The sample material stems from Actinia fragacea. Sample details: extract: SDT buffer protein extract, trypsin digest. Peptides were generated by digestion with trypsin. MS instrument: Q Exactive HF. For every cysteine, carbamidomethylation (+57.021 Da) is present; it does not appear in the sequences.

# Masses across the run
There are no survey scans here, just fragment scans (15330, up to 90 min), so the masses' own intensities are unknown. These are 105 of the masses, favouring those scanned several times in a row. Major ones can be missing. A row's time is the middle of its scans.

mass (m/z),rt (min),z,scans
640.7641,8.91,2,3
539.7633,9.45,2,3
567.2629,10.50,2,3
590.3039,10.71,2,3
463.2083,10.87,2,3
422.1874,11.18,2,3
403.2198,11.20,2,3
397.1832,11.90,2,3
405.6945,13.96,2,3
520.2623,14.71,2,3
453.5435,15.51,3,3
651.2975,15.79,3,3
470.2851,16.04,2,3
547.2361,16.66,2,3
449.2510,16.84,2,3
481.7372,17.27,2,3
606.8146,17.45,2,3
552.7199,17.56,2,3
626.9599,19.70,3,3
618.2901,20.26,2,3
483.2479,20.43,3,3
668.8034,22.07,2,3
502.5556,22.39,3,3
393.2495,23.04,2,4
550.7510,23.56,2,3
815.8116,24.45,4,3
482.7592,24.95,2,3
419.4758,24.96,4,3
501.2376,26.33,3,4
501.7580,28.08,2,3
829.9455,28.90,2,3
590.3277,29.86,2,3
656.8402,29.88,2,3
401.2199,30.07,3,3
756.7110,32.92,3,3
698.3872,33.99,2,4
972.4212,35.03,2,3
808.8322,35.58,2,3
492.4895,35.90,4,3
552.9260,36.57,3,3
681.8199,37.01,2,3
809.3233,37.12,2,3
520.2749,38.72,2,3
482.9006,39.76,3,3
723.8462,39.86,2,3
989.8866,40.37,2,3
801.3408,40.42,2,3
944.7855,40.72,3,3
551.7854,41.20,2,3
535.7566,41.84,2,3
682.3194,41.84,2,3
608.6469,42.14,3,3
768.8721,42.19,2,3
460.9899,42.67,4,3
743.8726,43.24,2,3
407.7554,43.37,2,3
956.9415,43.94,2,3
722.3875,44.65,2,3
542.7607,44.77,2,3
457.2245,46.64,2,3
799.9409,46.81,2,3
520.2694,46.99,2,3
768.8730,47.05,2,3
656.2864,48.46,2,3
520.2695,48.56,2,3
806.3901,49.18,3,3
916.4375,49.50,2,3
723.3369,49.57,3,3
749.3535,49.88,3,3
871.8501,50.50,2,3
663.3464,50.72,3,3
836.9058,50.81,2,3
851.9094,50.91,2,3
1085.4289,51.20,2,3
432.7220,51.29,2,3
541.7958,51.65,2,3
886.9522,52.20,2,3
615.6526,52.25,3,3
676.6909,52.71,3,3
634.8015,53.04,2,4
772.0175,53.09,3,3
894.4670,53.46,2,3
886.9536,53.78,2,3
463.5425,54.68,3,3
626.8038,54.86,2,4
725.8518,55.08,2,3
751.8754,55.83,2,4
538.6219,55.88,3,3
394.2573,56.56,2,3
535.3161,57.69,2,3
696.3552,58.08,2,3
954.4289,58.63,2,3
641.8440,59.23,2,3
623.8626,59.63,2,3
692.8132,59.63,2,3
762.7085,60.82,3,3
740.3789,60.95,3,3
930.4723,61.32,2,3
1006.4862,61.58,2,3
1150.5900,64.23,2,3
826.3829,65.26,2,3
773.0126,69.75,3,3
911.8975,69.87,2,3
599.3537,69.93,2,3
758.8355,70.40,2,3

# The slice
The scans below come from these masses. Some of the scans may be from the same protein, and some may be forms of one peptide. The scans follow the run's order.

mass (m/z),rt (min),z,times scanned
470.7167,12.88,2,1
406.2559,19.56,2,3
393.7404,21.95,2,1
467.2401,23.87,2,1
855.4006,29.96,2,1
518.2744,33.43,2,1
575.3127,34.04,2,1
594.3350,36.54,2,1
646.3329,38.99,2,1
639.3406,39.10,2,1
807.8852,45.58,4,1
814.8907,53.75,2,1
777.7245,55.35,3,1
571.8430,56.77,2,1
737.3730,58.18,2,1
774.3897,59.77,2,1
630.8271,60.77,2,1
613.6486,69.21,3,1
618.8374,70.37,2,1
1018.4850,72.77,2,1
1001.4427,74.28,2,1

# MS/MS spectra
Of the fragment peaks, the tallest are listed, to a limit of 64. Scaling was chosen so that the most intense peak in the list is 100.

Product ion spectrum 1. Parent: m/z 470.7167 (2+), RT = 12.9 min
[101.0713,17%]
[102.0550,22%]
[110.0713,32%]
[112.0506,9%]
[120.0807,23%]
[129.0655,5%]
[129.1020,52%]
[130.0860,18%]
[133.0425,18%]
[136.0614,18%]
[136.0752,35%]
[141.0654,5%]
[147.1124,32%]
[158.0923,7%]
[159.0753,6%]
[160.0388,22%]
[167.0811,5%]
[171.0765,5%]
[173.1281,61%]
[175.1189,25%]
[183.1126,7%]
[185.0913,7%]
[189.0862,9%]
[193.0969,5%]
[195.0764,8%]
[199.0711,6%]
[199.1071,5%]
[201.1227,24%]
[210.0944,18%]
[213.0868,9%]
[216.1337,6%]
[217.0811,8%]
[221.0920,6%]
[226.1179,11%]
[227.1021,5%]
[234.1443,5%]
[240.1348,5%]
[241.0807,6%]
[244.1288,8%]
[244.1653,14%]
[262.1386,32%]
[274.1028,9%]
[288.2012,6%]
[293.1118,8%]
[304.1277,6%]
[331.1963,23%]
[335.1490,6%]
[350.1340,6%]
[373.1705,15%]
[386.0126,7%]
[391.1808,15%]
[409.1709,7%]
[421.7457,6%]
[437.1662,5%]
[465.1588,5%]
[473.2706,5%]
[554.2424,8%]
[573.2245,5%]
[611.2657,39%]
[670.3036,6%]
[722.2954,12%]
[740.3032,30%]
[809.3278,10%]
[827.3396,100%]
Annotation:
m/z 147.1124: y1
m/z 262.1386: y2
m/z 391.1808: y3
m/z 554.2424: y4
m/z 611.2657: y5
m/z 740.3032: y6
m/z 827.3396: y7
m/z 201.1227: b2
m/z 129.1020: y1-H2O
m/z 130.0860: y1-NH3
m/z 244.1288: y2-H2O
m/z 373.1705: y3-H2O
m/z 722.2954: y6-H2O
m/z 809.3278: y7-H2O
m/z 183.1126: b2-H2O
m/z 173.1281: a2
m/z 189.0862: int. SE-CO
m/z 193.0969: int. GY-CO
m/z 199.0711: int. SE-H2O
m/z 217.0811: int. SE
m/z 221.0920: int. GY
m/z 274.1028: int. SEG
m/z 293.1118: int. YE
m/z 350.1340: int. EGY
m/z 437.1662: int. SEGY
m/z 465.1588: int. GYED
m/z 102.0550: imm(E)
m/z 136.0752: imm(Y)
Candidates, best first: {"ISEGYEDK": "99%"}
From: Phosphotriesterase-related protein-like (LOC116288814, A0A6P8H7Q8, Actinia tenebrosa)

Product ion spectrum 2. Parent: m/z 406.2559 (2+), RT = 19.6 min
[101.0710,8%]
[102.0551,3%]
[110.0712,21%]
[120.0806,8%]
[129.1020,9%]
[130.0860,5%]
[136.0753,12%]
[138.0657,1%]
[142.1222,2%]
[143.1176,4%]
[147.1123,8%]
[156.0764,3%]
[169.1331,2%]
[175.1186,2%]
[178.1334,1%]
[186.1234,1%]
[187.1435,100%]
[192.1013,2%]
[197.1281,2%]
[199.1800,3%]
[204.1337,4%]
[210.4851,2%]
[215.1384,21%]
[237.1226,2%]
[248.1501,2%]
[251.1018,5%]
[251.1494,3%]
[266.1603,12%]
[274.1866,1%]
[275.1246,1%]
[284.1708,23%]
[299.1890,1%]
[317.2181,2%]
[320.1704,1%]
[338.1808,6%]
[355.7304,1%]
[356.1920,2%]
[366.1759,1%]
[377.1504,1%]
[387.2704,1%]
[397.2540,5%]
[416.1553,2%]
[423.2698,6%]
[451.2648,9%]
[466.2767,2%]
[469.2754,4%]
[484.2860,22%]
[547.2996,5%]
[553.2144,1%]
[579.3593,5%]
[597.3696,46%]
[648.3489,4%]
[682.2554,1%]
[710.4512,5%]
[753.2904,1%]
Annotation:
m/z 147.1123: y1
m/z 284.1708: y2
m/z 397.2540: y3
m/z 484.2860: y4
m/z 597.3696: y5
m/z 299.1890: y5++
m/z 710.4512: y6
m/z 355.7304: y6++
m/z 215.1384: b2
m/z 129.1020: y1-H2O
m/z 130.0860: y1-NH3
m/z 266.1603: y2-H2O
m/z 466.2767: y4-H2O
m/z 579.3593: y5-H2O
m/z 197.1281: b2-H2O
m/z 187.1435: a2
m/z 251.1494: int. IH
m/z 320.1704: int. SIH-H2O
m/z 338.1808: int. SIH
m/z 451.2648: int. LSIH
m/z 110.0712: imm(H)
Candidates, best first: {"TLLSIHK": "40%", "TLISIHK": "40%", "TLLSLHK": "20%"}
From: Endothelin-converting enzyme 1-like (LOC116293591, A0A6P8HMF6, Actinia tenebrosa)

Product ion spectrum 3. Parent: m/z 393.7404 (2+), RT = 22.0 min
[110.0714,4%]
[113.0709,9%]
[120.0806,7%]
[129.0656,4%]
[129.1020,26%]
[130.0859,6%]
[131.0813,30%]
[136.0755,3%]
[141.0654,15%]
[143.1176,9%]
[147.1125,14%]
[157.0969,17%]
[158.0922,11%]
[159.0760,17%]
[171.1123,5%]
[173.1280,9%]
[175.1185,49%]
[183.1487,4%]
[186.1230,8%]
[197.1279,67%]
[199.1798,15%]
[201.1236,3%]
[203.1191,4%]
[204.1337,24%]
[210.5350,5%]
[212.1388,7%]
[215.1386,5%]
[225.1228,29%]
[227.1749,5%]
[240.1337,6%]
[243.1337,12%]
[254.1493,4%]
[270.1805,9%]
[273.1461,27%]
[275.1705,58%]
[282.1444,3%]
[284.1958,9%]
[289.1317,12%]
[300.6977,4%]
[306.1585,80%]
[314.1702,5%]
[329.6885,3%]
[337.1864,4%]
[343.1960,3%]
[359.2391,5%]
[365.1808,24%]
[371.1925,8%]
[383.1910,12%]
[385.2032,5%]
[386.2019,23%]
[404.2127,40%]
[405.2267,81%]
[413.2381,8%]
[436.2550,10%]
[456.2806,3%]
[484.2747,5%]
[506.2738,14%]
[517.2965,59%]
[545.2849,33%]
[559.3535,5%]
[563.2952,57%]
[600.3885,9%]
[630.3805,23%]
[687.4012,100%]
Annotation:
m/z 147.1125: y1
m/z 204.1337: y2
m/z 275.1705: y3
m/z 404.2127: y4
m/z 517.2965: y5
m/z 630.3805: y6
m/z 687.4012: y7
m/z 157.0969: b2
m/z 270.1805: b3
m/z 130.0859: y1-NH3
m/z 186.1230: y2-H2O
m/z 386.2019: y4-H2O
m/z 129.1020: a2
m/z 284.1958: int. GII
m/z 314.1702: int. IEA
m/z 371.1925: int. IEAG
m/z 413.2381: int. GIIE
Candidates, best first: {"VGIIEAGK": "99%"}
From: Endothelin-converting enzyme 1-like (LOC116293591, A0A6P8HMF6, Actinia tenebrosa)

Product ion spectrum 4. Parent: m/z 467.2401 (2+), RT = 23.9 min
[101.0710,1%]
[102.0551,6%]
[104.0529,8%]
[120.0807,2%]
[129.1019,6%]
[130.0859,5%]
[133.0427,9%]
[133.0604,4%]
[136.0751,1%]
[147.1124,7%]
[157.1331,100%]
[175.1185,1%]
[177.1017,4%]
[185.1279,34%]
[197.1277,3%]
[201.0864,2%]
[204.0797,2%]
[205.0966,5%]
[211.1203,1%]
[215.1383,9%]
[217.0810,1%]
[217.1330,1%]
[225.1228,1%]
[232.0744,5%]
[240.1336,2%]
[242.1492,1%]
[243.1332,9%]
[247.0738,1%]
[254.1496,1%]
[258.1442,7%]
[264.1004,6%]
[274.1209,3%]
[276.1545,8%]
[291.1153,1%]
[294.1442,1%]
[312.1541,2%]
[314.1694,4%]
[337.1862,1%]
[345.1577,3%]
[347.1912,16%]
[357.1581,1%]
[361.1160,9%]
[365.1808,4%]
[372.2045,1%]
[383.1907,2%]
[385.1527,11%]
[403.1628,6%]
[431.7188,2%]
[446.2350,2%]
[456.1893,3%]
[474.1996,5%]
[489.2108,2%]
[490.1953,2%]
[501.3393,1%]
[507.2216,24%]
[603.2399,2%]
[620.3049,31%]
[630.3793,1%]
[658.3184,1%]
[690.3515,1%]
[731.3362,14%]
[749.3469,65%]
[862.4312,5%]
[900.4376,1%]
Annotation:
m/z 147.1124: y1
m/z 276.1545: y2
m/z 347.1912: y3
m/z 507.2216: y4
m/z 620.3049: y5
m/z 749.3469: y6
m/z 862.4312: y7
m/z 431.7188: y7++
m/z 185.1279: b2
m/z 314.1694: b3
m/z 658.3184: b6
m/z 129.1019: y1-H2O
m/z 130.0859: y1-NH3
m/z 258.1442: y2-H2O
m/z 489.2108: y4-H2O
m/z 490.1953: y4-NH3
m/z 731.3362: y6-H2O
m/z 157.1331: a2
m/z 201.0864: int. AE
m/z 204.0797: int. CA-CO
m/z 215.1383: int. LE-CO
m/z 225.1228: int. LE-H2O
m/z 232.0744: int. CA
m/z 243.1332: int. LE
m/z 274.1209: int. LC
m/z 345.1577: int. LCA
m/z 361.1160: int. CAE
m/z 385.1527: int. ELC-H2O
m/z 403.1628: int. ELC
m/z 474.1996: int. ELCA
m/z 102.0551: imm(E)
m/z 133.0427: imm(C(cam))
Candidates, best first: {"ALELCAEK": "99%"}
From: Tubulin polymerization-promoting protein family member 2-like (LOC116298759, A0A6P8I5G1, Actinia tenebrosa)

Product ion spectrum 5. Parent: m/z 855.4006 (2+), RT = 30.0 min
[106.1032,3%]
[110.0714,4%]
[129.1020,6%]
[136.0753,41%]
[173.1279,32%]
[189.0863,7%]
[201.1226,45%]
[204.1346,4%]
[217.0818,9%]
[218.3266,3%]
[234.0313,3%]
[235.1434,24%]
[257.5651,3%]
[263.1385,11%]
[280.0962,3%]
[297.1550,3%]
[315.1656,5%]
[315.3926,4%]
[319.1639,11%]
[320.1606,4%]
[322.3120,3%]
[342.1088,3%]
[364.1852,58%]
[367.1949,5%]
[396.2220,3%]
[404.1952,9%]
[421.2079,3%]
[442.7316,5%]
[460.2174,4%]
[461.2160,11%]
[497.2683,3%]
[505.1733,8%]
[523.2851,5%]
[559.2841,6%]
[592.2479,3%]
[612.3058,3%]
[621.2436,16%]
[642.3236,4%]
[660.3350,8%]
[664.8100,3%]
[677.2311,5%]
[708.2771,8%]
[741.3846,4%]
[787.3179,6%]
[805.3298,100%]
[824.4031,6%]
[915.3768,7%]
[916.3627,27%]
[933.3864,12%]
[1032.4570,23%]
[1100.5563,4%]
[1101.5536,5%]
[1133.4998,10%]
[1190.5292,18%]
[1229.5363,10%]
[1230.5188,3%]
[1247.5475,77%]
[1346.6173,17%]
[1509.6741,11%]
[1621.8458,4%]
Annotation:
m/z 404.1952: y3
m/z 461.2160: y4
m/z 621.2436: y5
m/z 708.2771: y6
m/z 805.3298: y7
m/z 933.3864: y8
m/z 1032.4570: y9
m/z 1133.4998: y10
m/z 1190.5292: y11
m/z 1247.5475: y12
m/z 1346.6173: y13
m/z 1509.6741: y14
m/z 201.1226: b2
m/z 364.1852: b3
m/z 129.1020: y1-H2O
m/z 787.3179: y7-H2O
m/z 915.3768: y8-H2O
m/z 916.3627: y8-NH3
m/z 1229.5363: y12-H2O
m/z 1230.5188: y12-NH3
m/z 664.8100: y13-H2O++
m/z 559.2841: b6-H2O
m/z 660.3350: b7-H2O
m/z 173.1279: a2
m/z 235.1434: int. VY-CO
m/z 263.1385: int. VY
m/z 315.1656: int. VGGT
m/z 320.1606: int. YVG
m/z 136.0753: imm(Y)
Candidates, best first: {"TVYVGGTVQPSCGPCK": "99%"}
From: Dickkopf-related protein 3-like (LOC116298078, A0A6P8I128, Actinia tenebrosa)

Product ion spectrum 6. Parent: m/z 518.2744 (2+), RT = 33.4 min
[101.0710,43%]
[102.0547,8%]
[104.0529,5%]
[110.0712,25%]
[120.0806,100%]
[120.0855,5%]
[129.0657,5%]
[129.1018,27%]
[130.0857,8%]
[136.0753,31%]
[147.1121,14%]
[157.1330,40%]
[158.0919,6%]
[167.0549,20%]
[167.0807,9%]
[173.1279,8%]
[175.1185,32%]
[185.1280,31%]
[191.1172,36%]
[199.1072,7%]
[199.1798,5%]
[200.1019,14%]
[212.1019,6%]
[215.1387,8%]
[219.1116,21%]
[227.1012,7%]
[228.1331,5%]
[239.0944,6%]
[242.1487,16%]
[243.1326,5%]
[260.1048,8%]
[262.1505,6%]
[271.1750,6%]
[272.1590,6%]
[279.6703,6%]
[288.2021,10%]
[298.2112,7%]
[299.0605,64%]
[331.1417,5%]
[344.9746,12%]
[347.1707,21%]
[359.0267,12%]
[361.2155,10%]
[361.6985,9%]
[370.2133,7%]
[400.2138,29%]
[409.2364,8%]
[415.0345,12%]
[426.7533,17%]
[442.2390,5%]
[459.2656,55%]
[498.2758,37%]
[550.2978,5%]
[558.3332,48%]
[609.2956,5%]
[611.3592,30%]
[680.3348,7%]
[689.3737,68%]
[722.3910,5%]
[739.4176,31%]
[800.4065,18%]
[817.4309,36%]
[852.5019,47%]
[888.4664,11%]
Annotation:
m/z 175.1185: y1
m/z 288.2021: y2
m/z 459.2656: y4
m/z 558.3332: y5
m/z 279.6703: y5++
m/z 689.3737: y6
m/z 817.4309: y7
m/z 888.4664: y8
m/z 219.1116: b2
m/z 347.1707: b3
m/z 158.0919: y1-NH3
m/z 271.1750: y2-NH3
m/z 442.2390: y4-NH3
m/z 800.4065: y7-NH3
m/z 191.1172: a2
m/z 331.1417: int. AQM
m/z 101.0710: imm(Q)
m/z 104.0529: imm(M)
m/z 120.0806: imm(F)
Candidates, best first: {"FAQMVGNIR": "99%"}
From: Ectin-like (LOC116295699, A0A6P8HSU5, Actinia tenebrosa)

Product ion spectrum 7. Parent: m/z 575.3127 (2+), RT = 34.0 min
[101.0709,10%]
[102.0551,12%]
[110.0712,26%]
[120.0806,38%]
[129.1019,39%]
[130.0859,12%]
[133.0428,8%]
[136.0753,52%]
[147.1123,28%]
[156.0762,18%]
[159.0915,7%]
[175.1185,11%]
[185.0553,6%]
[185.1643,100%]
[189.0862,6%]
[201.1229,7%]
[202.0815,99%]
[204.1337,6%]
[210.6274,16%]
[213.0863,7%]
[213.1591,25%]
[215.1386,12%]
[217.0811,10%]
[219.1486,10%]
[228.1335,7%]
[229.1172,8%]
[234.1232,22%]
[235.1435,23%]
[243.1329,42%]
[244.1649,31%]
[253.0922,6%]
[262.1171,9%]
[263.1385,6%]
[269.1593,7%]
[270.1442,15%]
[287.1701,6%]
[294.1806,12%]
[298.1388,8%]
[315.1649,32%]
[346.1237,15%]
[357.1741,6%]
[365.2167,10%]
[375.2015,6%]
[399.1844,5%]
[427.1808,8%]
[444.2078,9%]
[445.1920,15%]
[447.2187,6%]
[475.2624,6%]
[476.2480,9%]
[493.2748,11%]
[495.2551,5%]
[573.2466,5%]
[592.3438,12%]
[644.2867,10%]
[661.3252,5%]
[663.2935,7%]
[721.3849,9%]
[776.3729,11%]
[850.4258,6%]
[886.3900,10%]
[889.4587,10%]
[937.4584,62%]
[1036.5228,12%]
Annotation:
m/z 147.1123: y1
m/z 294.1806: y2
m/z 365.2167: y3
m/z 493.2748: y4
m/z 592.3438: y5
m/z 721.3849: y6
m/z 850.4258: y7
m/z 937.4584: y8
m/z 1036.5228: y9
m/z 213.1591: b2
m/z 129.1019: y1-H2O
m/z 130.0859: y1-NH3
m/z 475.2624: y4-H2O
m/z 476.2480: y4-NH3
m/z 185.1643: a2
m/z 346.1237: int. SEE
m/z 357.1741: int. EVQ
m/z 445.1920: int. VSEE
m/z 101.0709: imm(Q)
m/z 102.0551: imm(E)
m/z 120.0806: imm(F)
Candidates, best first: {"IVSEEVQAFK": "99%"}
From: Endothelin-converting enzyme 1-like (LOC116293591, A0A6P8HMF6, Actinia tenebrosa)

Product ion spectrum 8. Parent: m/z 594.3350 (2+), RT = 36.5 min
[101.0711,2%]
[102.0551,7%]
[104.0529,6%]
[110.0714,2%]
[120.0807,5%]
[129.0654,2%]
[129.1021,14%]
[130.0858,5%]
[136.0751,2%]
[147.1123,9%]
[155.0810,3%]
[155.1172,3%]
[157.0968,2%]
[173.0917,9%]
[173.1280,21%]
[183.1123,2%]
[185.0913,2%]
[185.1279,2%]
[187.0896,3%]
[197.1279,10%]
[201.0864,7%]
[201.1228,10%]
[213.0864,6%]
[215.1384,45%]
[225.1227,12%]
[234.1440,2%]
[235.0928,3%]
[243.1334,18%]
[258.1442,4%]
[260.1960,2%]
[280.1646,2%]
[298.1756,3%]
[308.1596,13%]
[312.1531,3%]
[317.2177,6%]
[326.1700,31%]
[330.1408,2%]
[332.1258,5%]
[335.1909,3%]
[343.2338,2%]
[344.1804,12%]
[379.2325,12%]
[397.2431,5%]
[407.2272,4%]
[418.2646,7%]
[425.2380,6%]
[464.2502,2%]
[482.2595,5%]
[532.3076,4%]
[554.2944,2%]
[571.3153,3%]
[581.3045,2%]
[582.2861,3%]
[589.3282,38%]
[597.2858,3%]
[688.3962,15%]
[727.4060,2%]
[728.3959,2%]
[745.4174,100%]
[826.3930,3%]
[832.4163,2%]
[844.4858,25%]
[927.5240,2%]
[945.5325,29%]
Annotation:
m/z 147.1123: y1
m/z 260.1960: y2
m/z 317.2177: y3
m/z 418.2646: y4
m/z 532.3076: y5
m/z 589.3282: y6
m/z 688.3962: y7
m/z 745.4174: y8
m/z 844.4858: y9
m/z 945.5325: y10
m/z 243.1334: b2
m/z 344.1804: b3
m/z 129.1021: y1-H2O
m/z 130.0858: y1-NH3
m/z 571.3153: y6-H2O
m/z 727.4060: y8-H2O
m/z 728.3959: y8-NH3
m/z 927.5240: y10-H2O
m/z 225.1227: b2-H2O
m/z 326.1700: b3-H2O
m/z 425.2380: b4-H2O
m/z 482.2595: b5-H2O
m/z 102.0551: a1
m/z 215.1384: a2
m/z 157.0968: int. VG
m/z 173.1280: int. TV-CO
m/z 183.1123: int. TV-H2O
m/z 201.1228: int. TV
m/z 258.1442: int. TVG
m/z 330.1408: int. GNTG
Candidates, best first: {"ELTVGVGNTGIK": "99%"}
From: Phosphotriesterase-related protein-like (LOC116288814, A0A6P8H7Q8, Actinia tenebrosa)

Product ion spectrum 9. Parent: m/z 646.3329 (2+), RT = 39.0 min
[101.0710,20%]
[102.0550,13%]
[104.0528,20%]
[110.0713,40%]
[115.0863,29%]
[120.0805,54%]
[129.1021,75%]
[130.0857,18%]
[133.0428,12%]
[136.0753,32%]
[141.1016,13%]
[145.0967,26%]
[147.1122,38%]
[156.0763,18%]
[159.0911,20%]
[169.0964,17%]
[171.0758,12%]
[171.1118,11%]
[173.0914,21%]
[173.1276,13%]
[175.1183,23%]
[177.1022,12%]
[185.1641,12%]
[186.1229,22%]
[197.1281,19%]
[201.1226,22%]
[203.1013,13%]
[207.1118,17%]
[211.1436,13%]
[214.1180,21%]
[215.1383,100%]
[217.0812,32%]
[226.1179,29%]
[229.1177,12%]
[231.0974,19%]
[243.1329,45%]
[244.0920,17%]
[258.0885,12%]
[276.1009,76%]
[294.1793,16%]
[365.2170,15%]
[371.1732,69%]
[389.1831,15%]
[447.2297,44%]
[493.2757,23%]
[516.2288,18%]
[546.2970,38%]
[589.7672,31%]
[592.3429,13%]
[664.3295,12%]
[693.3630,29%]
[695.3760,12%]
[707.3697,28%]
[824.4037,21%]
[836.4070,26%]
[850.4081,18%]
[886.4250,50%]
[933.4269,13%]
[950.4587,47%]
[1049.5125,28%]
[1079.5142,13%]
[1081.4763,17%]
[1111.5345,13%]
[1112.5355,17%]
Annotation:
m/z 147.1122: y1
m/z 294.1793: y2
m/z 365.2170: y3
m/z 493.2757: y4
m/z 592.3429: y5
m/z 707.3697: y6
m/z 836.4070: y7
m/z 950.4587: y8
m/z 1049.5125: y9
m/z 243.1329: b2
m/z 129.1021: y1-H2O
m/z 130.0857: y1-NH3
m/z 933.4269: y8-NH3
m/z 102.0550: a1
m/z 215.1383: a2
m/z 101.0710: imm(Q)
m/z 120.0805: imm(F)
Candidates, best first: {"EIVNEDVQAFK": "99%"}
From: a variant or close relative of Endothelin-converting enzyme 1-like (LOC116293591, A0A6P8HMF6, Actinia tenebrosa)

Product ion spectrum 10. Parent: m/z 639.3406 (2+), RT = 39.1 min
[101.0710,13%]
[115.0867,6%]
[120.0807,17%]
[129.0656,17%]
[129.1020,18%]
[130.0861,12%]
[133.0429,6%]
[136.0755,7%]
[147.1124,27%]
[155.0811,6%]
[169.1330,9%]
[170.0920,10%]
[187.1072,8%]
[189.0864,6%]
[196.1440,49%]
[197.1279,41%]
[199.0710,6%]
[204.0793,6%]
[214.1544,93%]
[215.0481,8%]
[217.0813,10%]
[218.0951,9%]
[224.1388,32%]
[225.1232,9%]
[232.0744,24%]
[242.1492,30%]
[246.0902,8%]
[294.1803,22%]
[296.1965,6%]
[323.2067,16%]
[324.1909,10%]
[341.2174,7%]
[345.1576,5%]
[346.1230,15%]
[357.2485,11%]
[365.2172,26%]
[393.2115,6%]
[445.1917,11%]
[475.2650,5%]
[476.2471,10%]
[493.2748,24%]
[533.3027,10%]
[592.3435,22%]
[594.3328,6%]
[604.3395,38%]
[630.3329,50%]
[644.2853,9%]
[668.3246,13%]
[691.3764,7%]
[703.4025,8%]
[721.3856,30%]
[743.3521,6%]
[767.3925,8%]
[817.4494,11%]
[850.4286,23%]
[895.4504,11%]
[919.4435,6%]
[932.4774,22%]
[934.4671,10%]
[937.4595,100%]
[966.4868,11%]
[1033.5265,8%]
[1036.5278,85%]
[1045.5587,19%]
Compared with scan 7, this peptide measures about 128.06 Da heavier. Shared peaks include scan 7's y2, y3, y4, y5, y6, y7, y8 and y9. Moved by the same mass: scan 7's b2 to 341.2174 (b3 here).
Annotation:
m/z 147.1124: y1
m/z 294.1803: y2
m/z 365.2172: y3
m/z 493.2748: y4
m/z 592.3435: y5
m/z 721.3856: y6
m/z 850.4286: y7
m/z 937.4595: y8
m/z 1036.5278: y9
m/z 242.1492: b2
m/z 341.2174: b3
m/z 129.1020: y1-H2O
m/z 130.0861: y1-NH3
m/z 475.2650: y4-H2O
m/z 476.2471: y4-NH3
m/z 919.4435: y8-H2O
m/z 224.1388: b2-H2O
m/z 225.1232: b2-NH3
m/z 323.2067: b3-H2O
m/z 324.1909: b3-NH3
m/z 668.3246: b6-H2O
m/z 767.3925: b7-H2O
m/z 895.4504: b8-H2O
m/z 966.4868: b9-H2O
m/z 101.0710: a1
m/z 214.1544: a2
m/z 630.3329: p-H2O++
m/z 187.1072: int. VS
m/z 189.0864: int. SE-CO
m/z 199.0710: int. SE-H2O
m/z 217.0813: int. SE
m/z 346.1230: int. SEE
m/z 445.1917: int. VSEE
m/z 120.0807: imm(F)
Candidates, best first: {"QIVSEEVQAFK": "99%"}
From: Endothelin-converting enzyme 1-like (LOC116293591, A0A6P8HMF6, Actinia tenebrosa)

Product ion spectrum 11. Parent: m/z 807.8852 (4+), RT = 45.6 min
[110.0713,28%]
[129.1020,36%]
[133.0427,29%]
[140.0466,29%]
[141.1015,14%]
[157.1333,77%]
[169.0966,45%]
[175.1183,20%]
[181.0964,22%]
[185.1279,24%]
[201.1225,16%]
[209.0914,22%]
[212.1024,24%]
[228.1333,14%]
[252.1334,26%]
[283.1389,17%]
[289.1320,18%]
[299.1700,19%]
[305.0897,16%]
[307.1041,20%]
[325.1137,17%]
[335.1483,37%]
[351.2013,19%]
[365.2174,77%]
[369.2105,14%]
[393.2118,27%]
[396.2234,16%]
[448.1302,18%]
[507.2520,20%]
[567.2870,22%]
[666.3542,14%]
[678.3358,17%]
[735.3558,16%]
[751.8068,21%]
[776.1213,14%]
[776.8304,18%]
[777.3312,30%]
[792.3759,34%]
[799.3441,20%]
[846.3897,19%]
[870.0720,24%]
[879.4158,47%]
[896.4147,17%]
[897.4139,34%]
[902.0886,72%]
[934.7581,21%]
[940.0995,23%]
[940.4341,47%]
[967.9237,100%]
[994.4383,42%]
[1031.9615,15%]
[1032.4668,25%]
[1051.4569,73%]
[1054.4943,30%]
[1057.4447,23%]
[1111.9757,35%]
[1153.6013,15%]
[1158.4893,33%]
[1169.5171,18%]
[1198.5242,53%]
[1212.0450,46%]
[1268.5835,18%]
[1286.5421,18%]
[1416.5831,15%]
Annotation:
m/z 175.1183: y1
m/z 897.4139: y7
m/z 1057.4447: y8
m/z 1158.4893: y9
m/z 1286.5421: y10
m/z 776.8304: y12++
m/z 967.9237: y16++
m/z 1031.9615: y17++
m/z 1111.9757: y18++
m/z 1212.0450: y20++
m/z 1268.5835: y21++
m/z 902.0886: y23+++
m/z 940.0995: y24+++
m/z 209.0914: b2-H2O
m/z 393.2118: b4-H2O
m/z 507.2520: b5-H2O
m/z 283.1389: int. NPA
m/z 299.1700: int. AIN
m/z 369.2105: int. PAIS
m/z 396.2234: int. PAIN
m/z 110.0713: imm(H)
m/z 133.0427: imm(C(cam))
m/z 777.3312: y12++ isotope
m/z 940.4341: y24+++ isotope
m/z 1032.4668: y17++ isotope
Candidates, best first: {"EPAINPAISICKPGLDEHQTCGPYNQYR": "90%"}
From: Dickkopf-related protein 3-like (LOC116298078, A0A6P8I128, Actinia tenebrosa)

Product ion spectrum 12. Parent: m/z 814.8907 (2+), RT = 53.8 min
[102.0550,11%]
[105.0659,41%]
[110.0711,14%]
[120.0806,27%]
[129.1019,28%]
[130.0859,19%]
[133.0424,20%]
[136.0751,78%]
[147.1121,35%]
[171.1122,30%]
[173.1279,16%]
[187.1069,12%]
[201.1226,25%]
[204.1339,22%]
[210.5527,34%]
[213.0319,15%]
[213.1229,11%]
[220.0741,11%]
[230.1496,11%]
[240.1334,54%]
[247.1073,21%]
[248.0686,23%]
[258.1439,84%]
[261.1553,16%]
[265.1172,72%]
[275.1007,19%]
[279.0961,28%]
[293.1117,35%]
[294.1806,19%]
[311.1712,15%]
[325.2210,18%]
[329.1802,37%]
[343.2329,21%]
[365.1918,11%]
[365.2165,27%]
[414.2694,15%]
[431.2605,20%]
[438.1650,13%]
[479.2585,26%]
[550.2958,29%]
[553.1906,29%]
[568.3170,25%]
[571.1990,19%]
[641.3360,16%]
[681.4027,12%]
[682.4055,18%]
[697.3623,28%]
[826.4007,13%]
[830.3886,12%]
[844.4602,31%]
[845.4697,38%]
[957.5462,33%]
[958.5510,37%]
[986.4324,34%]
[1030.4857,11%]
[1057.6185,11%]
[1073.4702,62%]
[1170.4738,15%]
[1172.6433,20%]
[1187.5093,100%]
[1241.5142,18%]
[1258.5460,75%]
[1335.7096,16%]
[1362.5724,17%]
Annotation:
m/z 147.1121: y1
m/z 294.1806: y2
m/z 365.2165: y3
m/z 479.2585: y4
m/z 550.2958: y5
m/z 697.3623: y6
m/z 826.4007: y7
m/z 986.4324: y8
m/z 1073.4702: y9
m/z 1187.5093: y10
m/z 1258.5460: y11
m/z 171.1122: b2
m/z 258.1439: b3
m/z 129.1019: y1-H2O
m/z 130.0859: y1-NH3
m/z 1170.4738: y10-NH3
m/z 1241.5142: y11-NH3
m/z 240.1334: b3-H2O
m/z 230.1496: a3
m/z 173.1279: int. SL-CO
m/z 201.1226: int. SL
m/z 220.0741: int. SC-CO
m/z 248.0686: int. SC
m/z 329.1802: int. GSLA
m/z 102.0550: imm(E)
m/z 120.0806: imm(F)
m/z 133.0424: imm(C(cam))
Candidates, best first: {"IGSLANSCEFANAFK": "99%"}
From: Endothelin-converting enzyme 1-like (LOC116293591, A0A6P8HMF6, Actinia tenebrosa)

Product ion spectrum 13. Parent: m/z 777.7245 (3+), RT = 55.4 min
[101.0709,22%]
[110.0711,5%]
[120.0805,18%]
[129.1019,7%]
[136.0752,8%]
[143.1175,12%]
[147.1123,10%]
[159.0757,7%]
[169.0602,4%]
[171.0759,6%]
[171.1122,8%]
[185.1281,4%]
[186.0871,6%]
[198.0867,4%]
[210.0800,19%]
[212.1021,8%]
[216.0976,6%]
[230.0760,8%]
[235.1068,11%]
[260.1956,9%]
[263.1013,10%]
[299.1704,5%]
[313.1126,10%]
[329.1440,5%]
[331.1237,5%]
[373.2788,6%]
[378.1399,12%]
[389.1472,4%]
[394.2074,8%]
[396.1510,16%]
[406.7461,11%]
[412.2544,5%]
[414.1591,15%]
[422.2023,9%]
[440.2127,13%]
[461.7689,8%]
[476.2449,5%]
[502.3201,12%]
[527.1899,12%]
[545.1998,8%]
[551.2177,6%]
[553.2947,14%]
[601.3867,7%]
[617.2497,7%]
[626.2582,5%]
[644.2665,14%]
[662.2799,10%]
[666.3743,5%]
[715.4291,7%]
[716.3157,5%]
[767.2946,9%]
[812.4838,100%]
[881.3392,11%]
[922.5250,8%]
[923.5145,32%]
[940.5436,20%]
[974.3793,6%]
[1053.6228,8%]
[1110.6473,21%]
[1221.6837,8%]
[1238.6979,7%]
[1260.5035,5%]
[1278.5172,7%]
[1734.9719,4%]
Annotation:
m/z 147.1123: y1
m/z 260.1956: y2
m/z 373.2788: y3
m/z 502.3201: y4
m/z 601.3867: y5
m/z 715.4291: y6
m/z 812.4838: y7
m/z 406.7461: y7++
m/z 940.5436: y8
m/z 1053.6228: y9
m/z 1110.6473: y10
m/z 1238.6979: y11
m/z 331.1237: b4
m/z 662.2799: b7
m/z 1278.5172: b13
m/z 129.1019: y1-H2O
m/z 922.5250: y8-H2O
m/z 923.5145: y8-NH3
m/z 461.7689: y8-H2O++
m/z 1221.6837: y11-NH3
m/z 169.0602: b2-H2O
m/z 313.1126: b4-H2O
m/z 414.1591: b5-H2O
m/z 545.1998: b6-H2O
m/z 644.2665: b7-H2O
m/z 974.3793: b10-H2O
m/z 1260.5035: b13-H2O
m/z 159.0757: a2
m/z 216.0976: a3
m/z 143.1175: int. GI-CO
m/z 171.1122: int. GI
m/z 186.0871: int. QG
m/z 212.1021: int. PN
m/z 230.0760: int. DN
m/z 299.1704: int. QGI
m/z 329.1440: int. VDN
m/z 440.2127: int. PNVE
m/z 553.2947: int. PNVEI
m/z 666.3743: int. PNVEIL
m/z 101.0709: imm(Q)
Candidates, best first: {"EGGSTMVDNTTQGIQPNVEILK": "99%"}
From: Phosphotriesterase-related protein-like (LOC116288814, A0A6P8H7Q8, Actinia tenebrosa)

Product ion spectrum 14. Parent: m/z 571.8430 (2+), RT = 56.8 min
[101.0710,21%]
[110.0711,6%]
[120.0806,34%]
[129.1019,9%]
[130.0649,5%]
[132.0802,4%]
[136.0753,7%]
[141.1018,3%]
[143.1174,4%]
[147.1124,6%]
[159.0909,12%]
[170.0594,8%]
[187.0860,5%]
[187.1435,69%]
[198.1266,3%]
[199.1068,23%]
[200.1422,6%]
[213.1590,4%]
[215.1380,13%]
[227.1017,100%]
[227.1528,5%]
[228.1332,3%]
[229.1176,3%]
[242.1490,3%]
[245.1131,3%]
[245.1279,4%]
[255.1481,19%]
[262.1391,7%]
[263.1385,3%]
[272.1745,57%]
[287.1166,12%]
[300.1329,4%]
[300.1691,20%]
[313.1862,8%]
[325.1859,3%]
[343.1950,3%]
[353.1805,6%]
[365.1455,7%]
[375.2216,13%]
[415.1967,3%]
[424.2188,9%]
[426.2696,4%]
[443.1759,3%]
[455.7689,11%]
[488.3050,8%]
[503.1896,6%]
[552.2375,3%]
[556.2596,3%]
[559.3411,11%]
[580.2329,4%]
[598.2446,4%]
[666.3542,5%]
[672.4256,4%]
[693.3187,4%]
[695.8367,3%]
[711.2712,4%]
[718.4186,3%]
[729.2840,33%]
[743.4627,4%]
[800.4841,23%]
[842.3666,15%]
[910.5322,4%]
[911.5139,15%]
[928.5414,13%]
Annotation:
m/z 147.1124: y1
m/z 262.1391: y2
m/z 375.2216: y3
m/z 488.3050: y4
m/z 559.3411: y5
m/z 672.4256: y6
m/z 743.4627: y7
m/z 800.4841: y8
m/z 928.5414: y9
m/z 215.1380: b2
m/z 343.1950: b3
m/z 129.1019: y1-H2O
m/z 245.1131: y2-NH3
m/z 910.5322: y9-H2O
m/z 911.5139: y9-NH3
m/z 455.7689: y9-H2O++
m/z 325.1859: b3-H2O
m/z 187.1435: a2
m/z 242.1490: int. GAL
m/z 313.1862: int. GALA
m/z 101.0710: imm(Q)
Candidates, best first: {"TLQGALAILDK": "99%"}
From: Xanthine dehydrogenase/oxidase-like (LOC116298401, A0A6P8ICI0, Actinia tenebrosa)

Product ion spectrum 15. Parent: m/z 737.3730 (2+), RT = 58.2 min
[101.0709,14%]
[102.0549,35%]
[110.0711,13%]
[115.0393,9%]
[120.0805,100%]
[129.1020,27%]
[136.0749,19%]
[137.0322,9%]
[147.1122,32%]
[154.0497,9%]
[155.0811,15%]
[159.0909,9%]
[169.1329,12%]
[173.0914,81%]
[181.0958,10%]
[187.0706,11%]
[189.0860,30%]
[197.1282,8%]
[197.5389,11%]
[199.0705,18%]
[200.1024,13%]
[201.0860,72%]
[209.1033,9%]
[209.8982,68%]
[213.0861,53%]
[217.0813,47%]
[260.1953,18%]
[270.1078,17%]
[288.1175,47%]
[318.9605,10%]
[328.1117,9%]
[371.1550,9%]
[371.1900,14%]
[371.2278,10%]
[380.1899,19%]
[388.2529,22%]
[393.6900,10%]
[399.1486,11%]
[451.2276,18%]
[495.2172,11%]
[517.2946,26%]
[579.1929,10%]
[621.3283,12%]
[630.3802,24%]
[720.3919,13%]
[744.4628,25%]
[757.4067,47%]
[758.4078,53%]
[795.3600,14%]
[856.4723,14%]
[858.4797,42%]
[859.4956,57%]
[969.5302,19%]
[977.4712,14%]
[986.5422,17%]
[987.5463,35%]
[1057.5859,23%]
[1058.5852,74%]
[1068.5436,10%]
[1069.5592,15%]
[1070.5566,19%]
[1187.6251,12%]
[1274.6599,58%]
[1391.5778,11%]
Annotation:
m/z 147.1122: y1
m/z 260.1953: y2
m/z 388.2529: y3
m/z 517.2946: y4
m/z 630.3802: y5
m/z 858.4797: y7
m/z 986.5422: y8
m/z 1057.5859: y9
m/z 201.0860: b2
m/z 288.1175: b3
m/z 129.1020: y1-H2O
m/z 371.2278: y3-NH3
m/z 270.1078: b3-H2O
m/z 399.1486: b4-H2O
m/z 173.0914: a2
m/z 371.1900: int. LEQ
m/z 101.0709: imm(Q)
m/z 102.0549: imm(E)
Candidates, best first: {"AESEAQDLLEQLK": "99%"}
From: Protein diaphanous homolog 2-like isoform X1 (LOC116294643, A0A6P8HZV1, Actinia tenebrosa)

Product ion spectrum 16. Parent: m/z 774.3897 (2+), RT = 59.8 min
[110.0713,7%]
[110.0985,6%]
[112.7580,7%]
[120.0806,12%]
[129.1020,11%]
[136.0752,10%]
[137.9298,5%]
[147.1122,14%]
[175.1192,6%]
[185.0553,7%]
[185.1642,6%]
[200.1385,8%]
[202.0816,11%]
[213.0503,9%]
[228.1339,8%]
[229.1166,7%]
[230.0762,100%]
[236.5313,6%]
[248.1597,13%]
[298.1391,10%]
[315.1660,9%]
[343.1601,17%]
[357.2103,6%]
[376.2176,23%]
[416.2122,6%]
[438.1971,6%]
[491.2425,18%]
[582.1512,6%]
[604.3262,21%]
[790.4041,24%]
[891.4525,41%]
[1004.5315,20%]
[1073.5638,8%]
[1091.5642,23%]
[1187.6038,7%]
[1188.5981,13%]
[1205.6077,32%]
Annotation:
m/z 147.1122: y1
m/z 248.1597: y2
m/z 376.2176: y4
m/z 491.2425: y5
m/z 604.3262: y6
m/z 790.4041: y7
m/z 891.4525: y8
m/z 1004.5315: y9
m/z 1091.5642: y10
m/z 1205.6077: y11
m/z 230.0762: b2
m/z 343.1601: b3
m/z 129.1020: y1-H2O
m/z 1073.5638: y10-H2O
m/z 1187.6038: y11-H2O
m/z 213.0503: b2-NH3
m/z 202.0816: a2
m/z 315.1660: a3
m/z 200.1385: int. NI-CO
m/z 228.1339: int. NI
m/z 229.1166: int. ID
m/z 416.2122: int. NSLT
Candidates, best first: {"DNINSLTWIDGATK": "99%"}
From: Endothelin-converting enzyme 1-like (LOC116293591, A0A6P8HMF6, Actinia tenebrosa)

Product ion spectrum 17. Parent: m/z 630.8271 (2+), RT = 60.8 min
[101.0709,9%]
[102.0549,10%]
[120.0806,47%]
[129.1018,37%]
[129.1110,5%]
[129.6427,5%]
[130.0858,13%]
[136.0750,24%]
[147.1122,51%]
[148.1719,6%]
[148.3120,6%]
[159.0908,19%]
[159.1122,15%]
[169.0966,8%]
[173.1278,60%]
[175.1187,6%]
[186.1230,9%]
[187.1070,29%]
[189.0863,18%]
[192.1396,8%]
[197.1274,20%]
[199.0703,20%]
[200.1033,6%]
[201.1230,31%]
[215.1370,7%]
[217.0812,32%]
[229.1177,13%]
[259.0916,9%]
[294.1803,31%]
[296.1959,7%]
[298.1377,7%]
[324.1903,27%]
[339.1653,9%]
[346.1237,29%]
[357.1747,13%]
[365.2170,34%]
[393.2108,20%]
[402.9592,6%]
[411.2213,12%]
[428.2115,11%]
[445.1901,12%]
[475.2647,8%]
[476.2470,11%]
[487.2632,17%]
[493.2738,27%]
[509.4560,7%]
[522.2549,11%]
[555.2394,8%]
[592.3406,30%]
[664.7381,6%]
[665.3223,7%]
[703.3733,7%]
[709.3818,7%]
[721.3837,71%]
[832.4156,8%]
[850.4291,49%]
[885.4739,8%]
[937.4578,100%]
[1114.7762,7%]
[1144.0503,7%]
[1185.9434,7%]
Compared with scan 10, the neutral mass is about 17.03 Da lighter. Recurring here: that scan's y1, y2, y3, y4, y5, y6, y7 and y8. Shifted by that mass: that scan's b3 to 324.1903.
Annotation:
m/z 147.1122: y1
m/z 294.1803: y2
m/z 365.2170: y3
m/z 493.2738: y4
m/z 592.3406: y5
m/z 721.3837: y6
m/z 850.4291: y7
m/z 937.4578: y8
m/z 324.1903: b3
m/z 411.2213: b4
m/z 129.1018: y1-H2O
m/z 130.0858: y1-NH3
m/z 475.2647: y4-H2O
m/z 476.2470: y4-NH3
m/z 703.3733: y6-H2O
m/z 832.4156: y7-H2O
m/z 393.2108: b4-H2O
m/z 522.2549: b5-H2O
m/z 197.1274: a2
m/z 296.1959: a3
m/z 159.1122: int. VS-CO
m/z 169.0966: int. VS-H2O
m/z 187.1070: int. VS
m/z 189.0863: int. SE-CO
m/z 199.0703: int. SE-H2O
m/z 200.1033: int. QA
m/z 201.1230: int. EV-CO
m/z 217.0812: int. SE
m/z 229.1177: int. EV
m/z 259.0916: int. EE
m/z 339.1653: int. EVQ-H2O
m/z 346.1237: int. SEE
m/z 357.1747: int. EVQ
m/z 428.2115: int. EVQA
m/z 445.1901: int. VSEE
m/z 101.0709: imm(Q)
m/z 102.0549: imm(E)
m/z 120.0806: imm(F)
Candidates, best first: {"[Gln->pyro-Glu]-QIVSEEVQAFK": "99%"}
From: Endothelin-converting enzyme 1-like (LOC116293591, A0A6P8HMF6, Actinia tenebrosa)

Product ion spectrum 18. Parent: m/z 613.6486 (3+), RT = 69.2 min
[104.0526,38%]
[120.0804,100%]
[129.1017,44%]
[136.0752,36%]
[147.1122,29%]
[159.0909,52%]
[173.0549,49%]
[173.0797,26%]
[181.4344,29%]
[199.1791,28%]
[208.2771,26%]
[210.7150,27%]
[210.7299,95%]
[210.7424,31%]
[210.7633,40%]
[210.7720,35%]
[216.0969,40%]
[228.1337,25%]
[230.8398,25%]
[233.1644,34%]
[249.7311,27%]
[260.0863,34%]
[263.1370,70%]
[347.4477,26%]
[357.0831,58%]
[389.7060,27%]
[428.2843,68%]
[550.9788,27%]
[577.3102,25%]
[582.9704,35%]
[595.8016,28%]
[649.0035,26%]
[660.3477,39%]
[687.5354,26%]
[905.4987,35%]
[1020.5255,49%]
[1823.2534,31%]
Annotation:
m/z 147.1122: y1
m/z 428.2843: y4
m/z 905.4987: y8
m/z 1020.5255: y9
m/z 660.3477: y11++
m/z 173.0549: b2
m/z 260.0863: b3
m/z 129.1017: y1-H2O
m/z 120.0804: imm(F)
m/z 159.0909: imm(W)
Candidates, best first: {"DGSFILWDSDFKPIAK": "90%"}
From: Echinoderm microtubule-associated protein-like 6 (LOC116305603, A0A6P8IWD2, Actinia tenebrosa)

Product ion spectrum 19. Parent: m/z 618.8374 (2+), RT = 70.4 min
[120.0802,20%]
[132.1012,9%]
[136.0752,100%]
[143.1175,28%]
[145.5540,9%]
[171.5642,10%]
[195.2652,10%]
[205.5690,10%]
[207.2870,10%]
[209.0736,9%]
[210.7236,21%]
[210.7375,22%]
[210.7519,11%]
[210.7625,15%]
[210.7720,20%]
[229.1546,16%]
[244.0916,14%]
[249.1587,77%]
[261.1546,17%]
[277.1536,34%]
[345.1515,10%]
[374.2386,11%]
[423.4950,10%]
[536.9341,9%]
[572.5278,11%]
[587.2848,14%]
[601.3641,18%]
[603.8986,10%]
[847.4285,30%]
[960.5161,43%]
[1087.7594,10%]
Annotation:
m/z 261.1546: y3
m/z 374.2386: y4
m/z 601.3641: y6
m/z 847.4285: y8
m/z 960.5161: y9
m/z 277.1536: b2
m/z 249.1587: a2
m/z 136.0752: imm(Y)
Candidates, best first: {"YLIDMLNIGGK": "99%"}
From: Enhancer of mRNA-decapping protein 4-like isoform X1 (LOC116289775, A0A6P8H813, Actinia tenebrosa)

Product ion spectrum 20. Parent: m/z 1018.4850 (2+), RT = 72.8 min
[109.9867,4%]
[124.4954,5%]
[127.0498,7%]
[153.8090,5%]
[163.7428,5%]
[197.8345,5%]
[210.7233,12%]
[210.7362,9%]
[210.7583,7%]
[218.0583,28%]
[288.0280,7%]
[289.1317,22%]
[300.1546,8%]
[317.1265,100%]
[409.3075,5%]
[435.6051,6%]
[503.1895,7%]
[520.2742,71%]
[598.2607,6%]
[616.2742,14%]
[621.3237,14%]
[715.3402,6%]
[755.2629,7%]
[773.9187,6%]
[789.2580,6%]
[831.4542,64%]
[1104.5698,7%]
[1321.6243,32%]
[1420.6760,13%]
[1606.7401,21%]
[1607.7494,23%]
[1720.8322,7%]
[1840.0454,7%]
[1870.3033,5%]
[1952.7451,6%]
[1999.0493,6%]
Annotation:
m/z 520.2742: y4
m/z 621.3237: y5
m/z 831.4542: y7
m/z 1104.5698: y9
m/z 1321.6243: y11
m/z 1420.6760: y12
m/z 1606.7401: y14
m/z 218.0583: b2
m/z 317.1265: b3
m/z 616.2742: b6
m/z 715.3402: b7
m/z 598.2607: b6-H2O
m/z 289.1317: a3
m/z 300.1546: int. IGE
m/z 1607.7494: y14 isotope
Candidates, best first: {"CGVIGEVGCSWPLTPFEK": "99%"}
From: Phosphotriesterase-related protein-like (LOC116288814, A0A6P8H7Q8, Actinia tenebrosa)

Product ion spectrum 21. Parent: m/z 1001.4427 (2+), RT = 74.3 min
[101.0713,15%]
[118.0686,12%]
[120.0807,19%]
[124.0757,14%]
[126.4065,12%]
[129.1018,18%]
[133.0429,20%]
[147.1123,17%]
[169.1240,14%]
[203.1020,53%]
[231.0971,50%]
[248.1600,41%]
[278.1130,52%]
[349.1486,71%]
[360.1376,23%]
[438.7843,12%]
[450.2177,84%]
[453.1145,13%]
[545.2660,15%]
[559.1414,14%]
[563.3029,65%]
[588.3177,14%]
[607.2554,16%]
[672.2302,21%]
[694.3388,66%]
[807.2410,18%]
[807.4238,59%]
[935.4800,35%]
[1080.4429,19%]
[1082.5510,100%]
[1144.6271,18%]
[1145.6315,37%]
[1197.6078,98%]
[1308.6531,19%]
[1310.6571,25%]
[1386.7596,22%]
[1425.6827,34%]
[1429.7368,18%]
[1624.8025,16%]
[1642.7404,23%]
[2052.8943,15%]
Annotation:
m/z 147.1123: y1
m/z 248.1600: y2
m/z 450.2177: y4
m/z 563.3029: y5
m/z 694.3388: y6
m/z 807.4238: y7
m/z 935.4800: y8
m/z 1082.5510: y9
m/z 1310.6571: y11
m/z 1425.6827: y12
m/z 1642.7404: y14
m/z 231.0971: b2
m/z 360.1376: b3
m/z 807.2410: b7
m/z 129.1018: y1-H2O
m/z 203.1020: a2
m/z 101.0713: imm(Q)
m/z 120.0807: imm(F)
m/z 133.0429: imm(C(cam))
Candidates, best first: {"TEEGCDDIFQLMISDTK": "99%"}
From: Uncharacterized protein LOC116296661 (LOC116296661, A0A6P8I7A6, Actinia tenebrosa)

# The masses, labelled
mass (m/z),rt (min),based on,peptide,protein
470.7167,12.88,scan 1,ISEGYEDK,Phosphotriesterase-related protein-like (A0A6P8H7Q8)
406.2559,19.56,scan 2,TLLSIHK (I or L uncertain),Endothelin-converting enzyme 1-like (A0A6P8HMF6)
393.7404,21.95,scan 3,VGIIEAGK,Endothelin-converting enzyme 1-like (A0A6P8HMF6)
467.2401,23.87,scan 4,ALELCAEK,Tubulin polymerization-promoting protein family member 2-like (A0A6P8I5G1)
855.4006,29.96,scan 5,TVYVGGTVQPSCGPCK,Dickkopf-related protein 3-like (A0A6P8I128)
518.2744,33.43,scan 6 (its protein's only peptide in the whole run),FAQMVGNIR,Ectin-like (A0A6P8HSU5) (rests on one peptide)
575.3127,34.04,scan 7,IVSEEVQAFK,Endothelin-converting enzyme 1-like (A0A6P8HMF6)
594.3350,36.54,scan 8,ELTVGVGNTGIK,Phosphotriesterase-related protein-like (A0A6P8H7Q8)
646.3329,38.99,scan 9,EIVNEDVQAFK,a variant or close relative of Endothelin-converting enzyme 1-like (A0A6P8HMF6)
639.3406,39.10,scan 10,QIVSEEVQAFK,Endothelin-converting enzyme 1-like (A0A6P8HMF6)
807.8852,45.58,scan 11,EPAINPAISICKPGLDEHQTCGPYNQYR,Dickkopf-related protein 3-like (A0A6P8I128)
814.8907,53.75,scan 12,IGSLANSCEFANAFK,Endothelin-converting enzyme 1-like (A0A6P8HMF6)
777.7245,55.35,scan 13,EGGSTMVDNTTQGIQPNVEILK,Phosphotriesterase-related protein-like (A0A6P8H7Q8)
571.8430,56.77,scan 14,TLQGALAILDK,Xanthine dehydrogenase/oxidase-like (A0A6P8ICI0)
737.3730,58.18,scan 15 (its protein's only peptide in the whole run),AESEAQDLLEQLK,Protein diaphanous homolog 2-like isoform X1 (A0A6P8HZV1) (rests on one peptide)
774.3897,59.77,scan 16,DNINSLTWIDGATK,Endothelin-converting enzyme 1-like (A0A6P8HMF6)
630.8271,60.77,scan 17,[Gln->pyro-Glu]-QIVSEEVQAFK,Endothelin-converting enzyme 1-like (A0A6P8HMF6)
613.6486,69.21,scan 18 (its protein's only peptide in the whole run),DGSFILWDSDFKPIAK,Echinoderm microtubule-associated protein-like 6 (A0A6P8IWD2) (rests on one peptide)
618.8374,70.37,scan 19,YLIDMLNIGGK,Enhancer of mRNA-decapping protein 4-like isoform X1 (A0A6P8H813)
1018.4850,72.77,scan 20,CGVIGEVGCSWPLTPFEK,Phosphotriesterase-related protein-like (A0A6P8H7Q8)
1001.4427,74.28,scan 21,TEEGCDDIFQLMISDTK,Uncharacterized protein LOC116296661 (A0A6P8I7A6)

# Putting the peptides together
- Scans 1, 8, 13 and 20: 4 peptides of Phosphotriesterase-related protein-like (LOC116288814, A0A6P8H7Q8, Actinia tenebrosa). These scans cover residues 91-112, 153-182 and 286-293 of its 350 residues.
- Scans 2, 3, 7, 9, 10, 12, 16 and 17: 7 peptides of Endothelin-converting enzyme 1-like (LOC116293591, A0A6P8HMF6, Actinia tenebrosa) or of its close relatives.
- Scans 5 and 11: 2 peptides of Dickkopf-related protein 3-like (LOC116298078, A0A6P8I128, Actinia tenebrosa). These scans cover residues 120-163 of its 209 residues.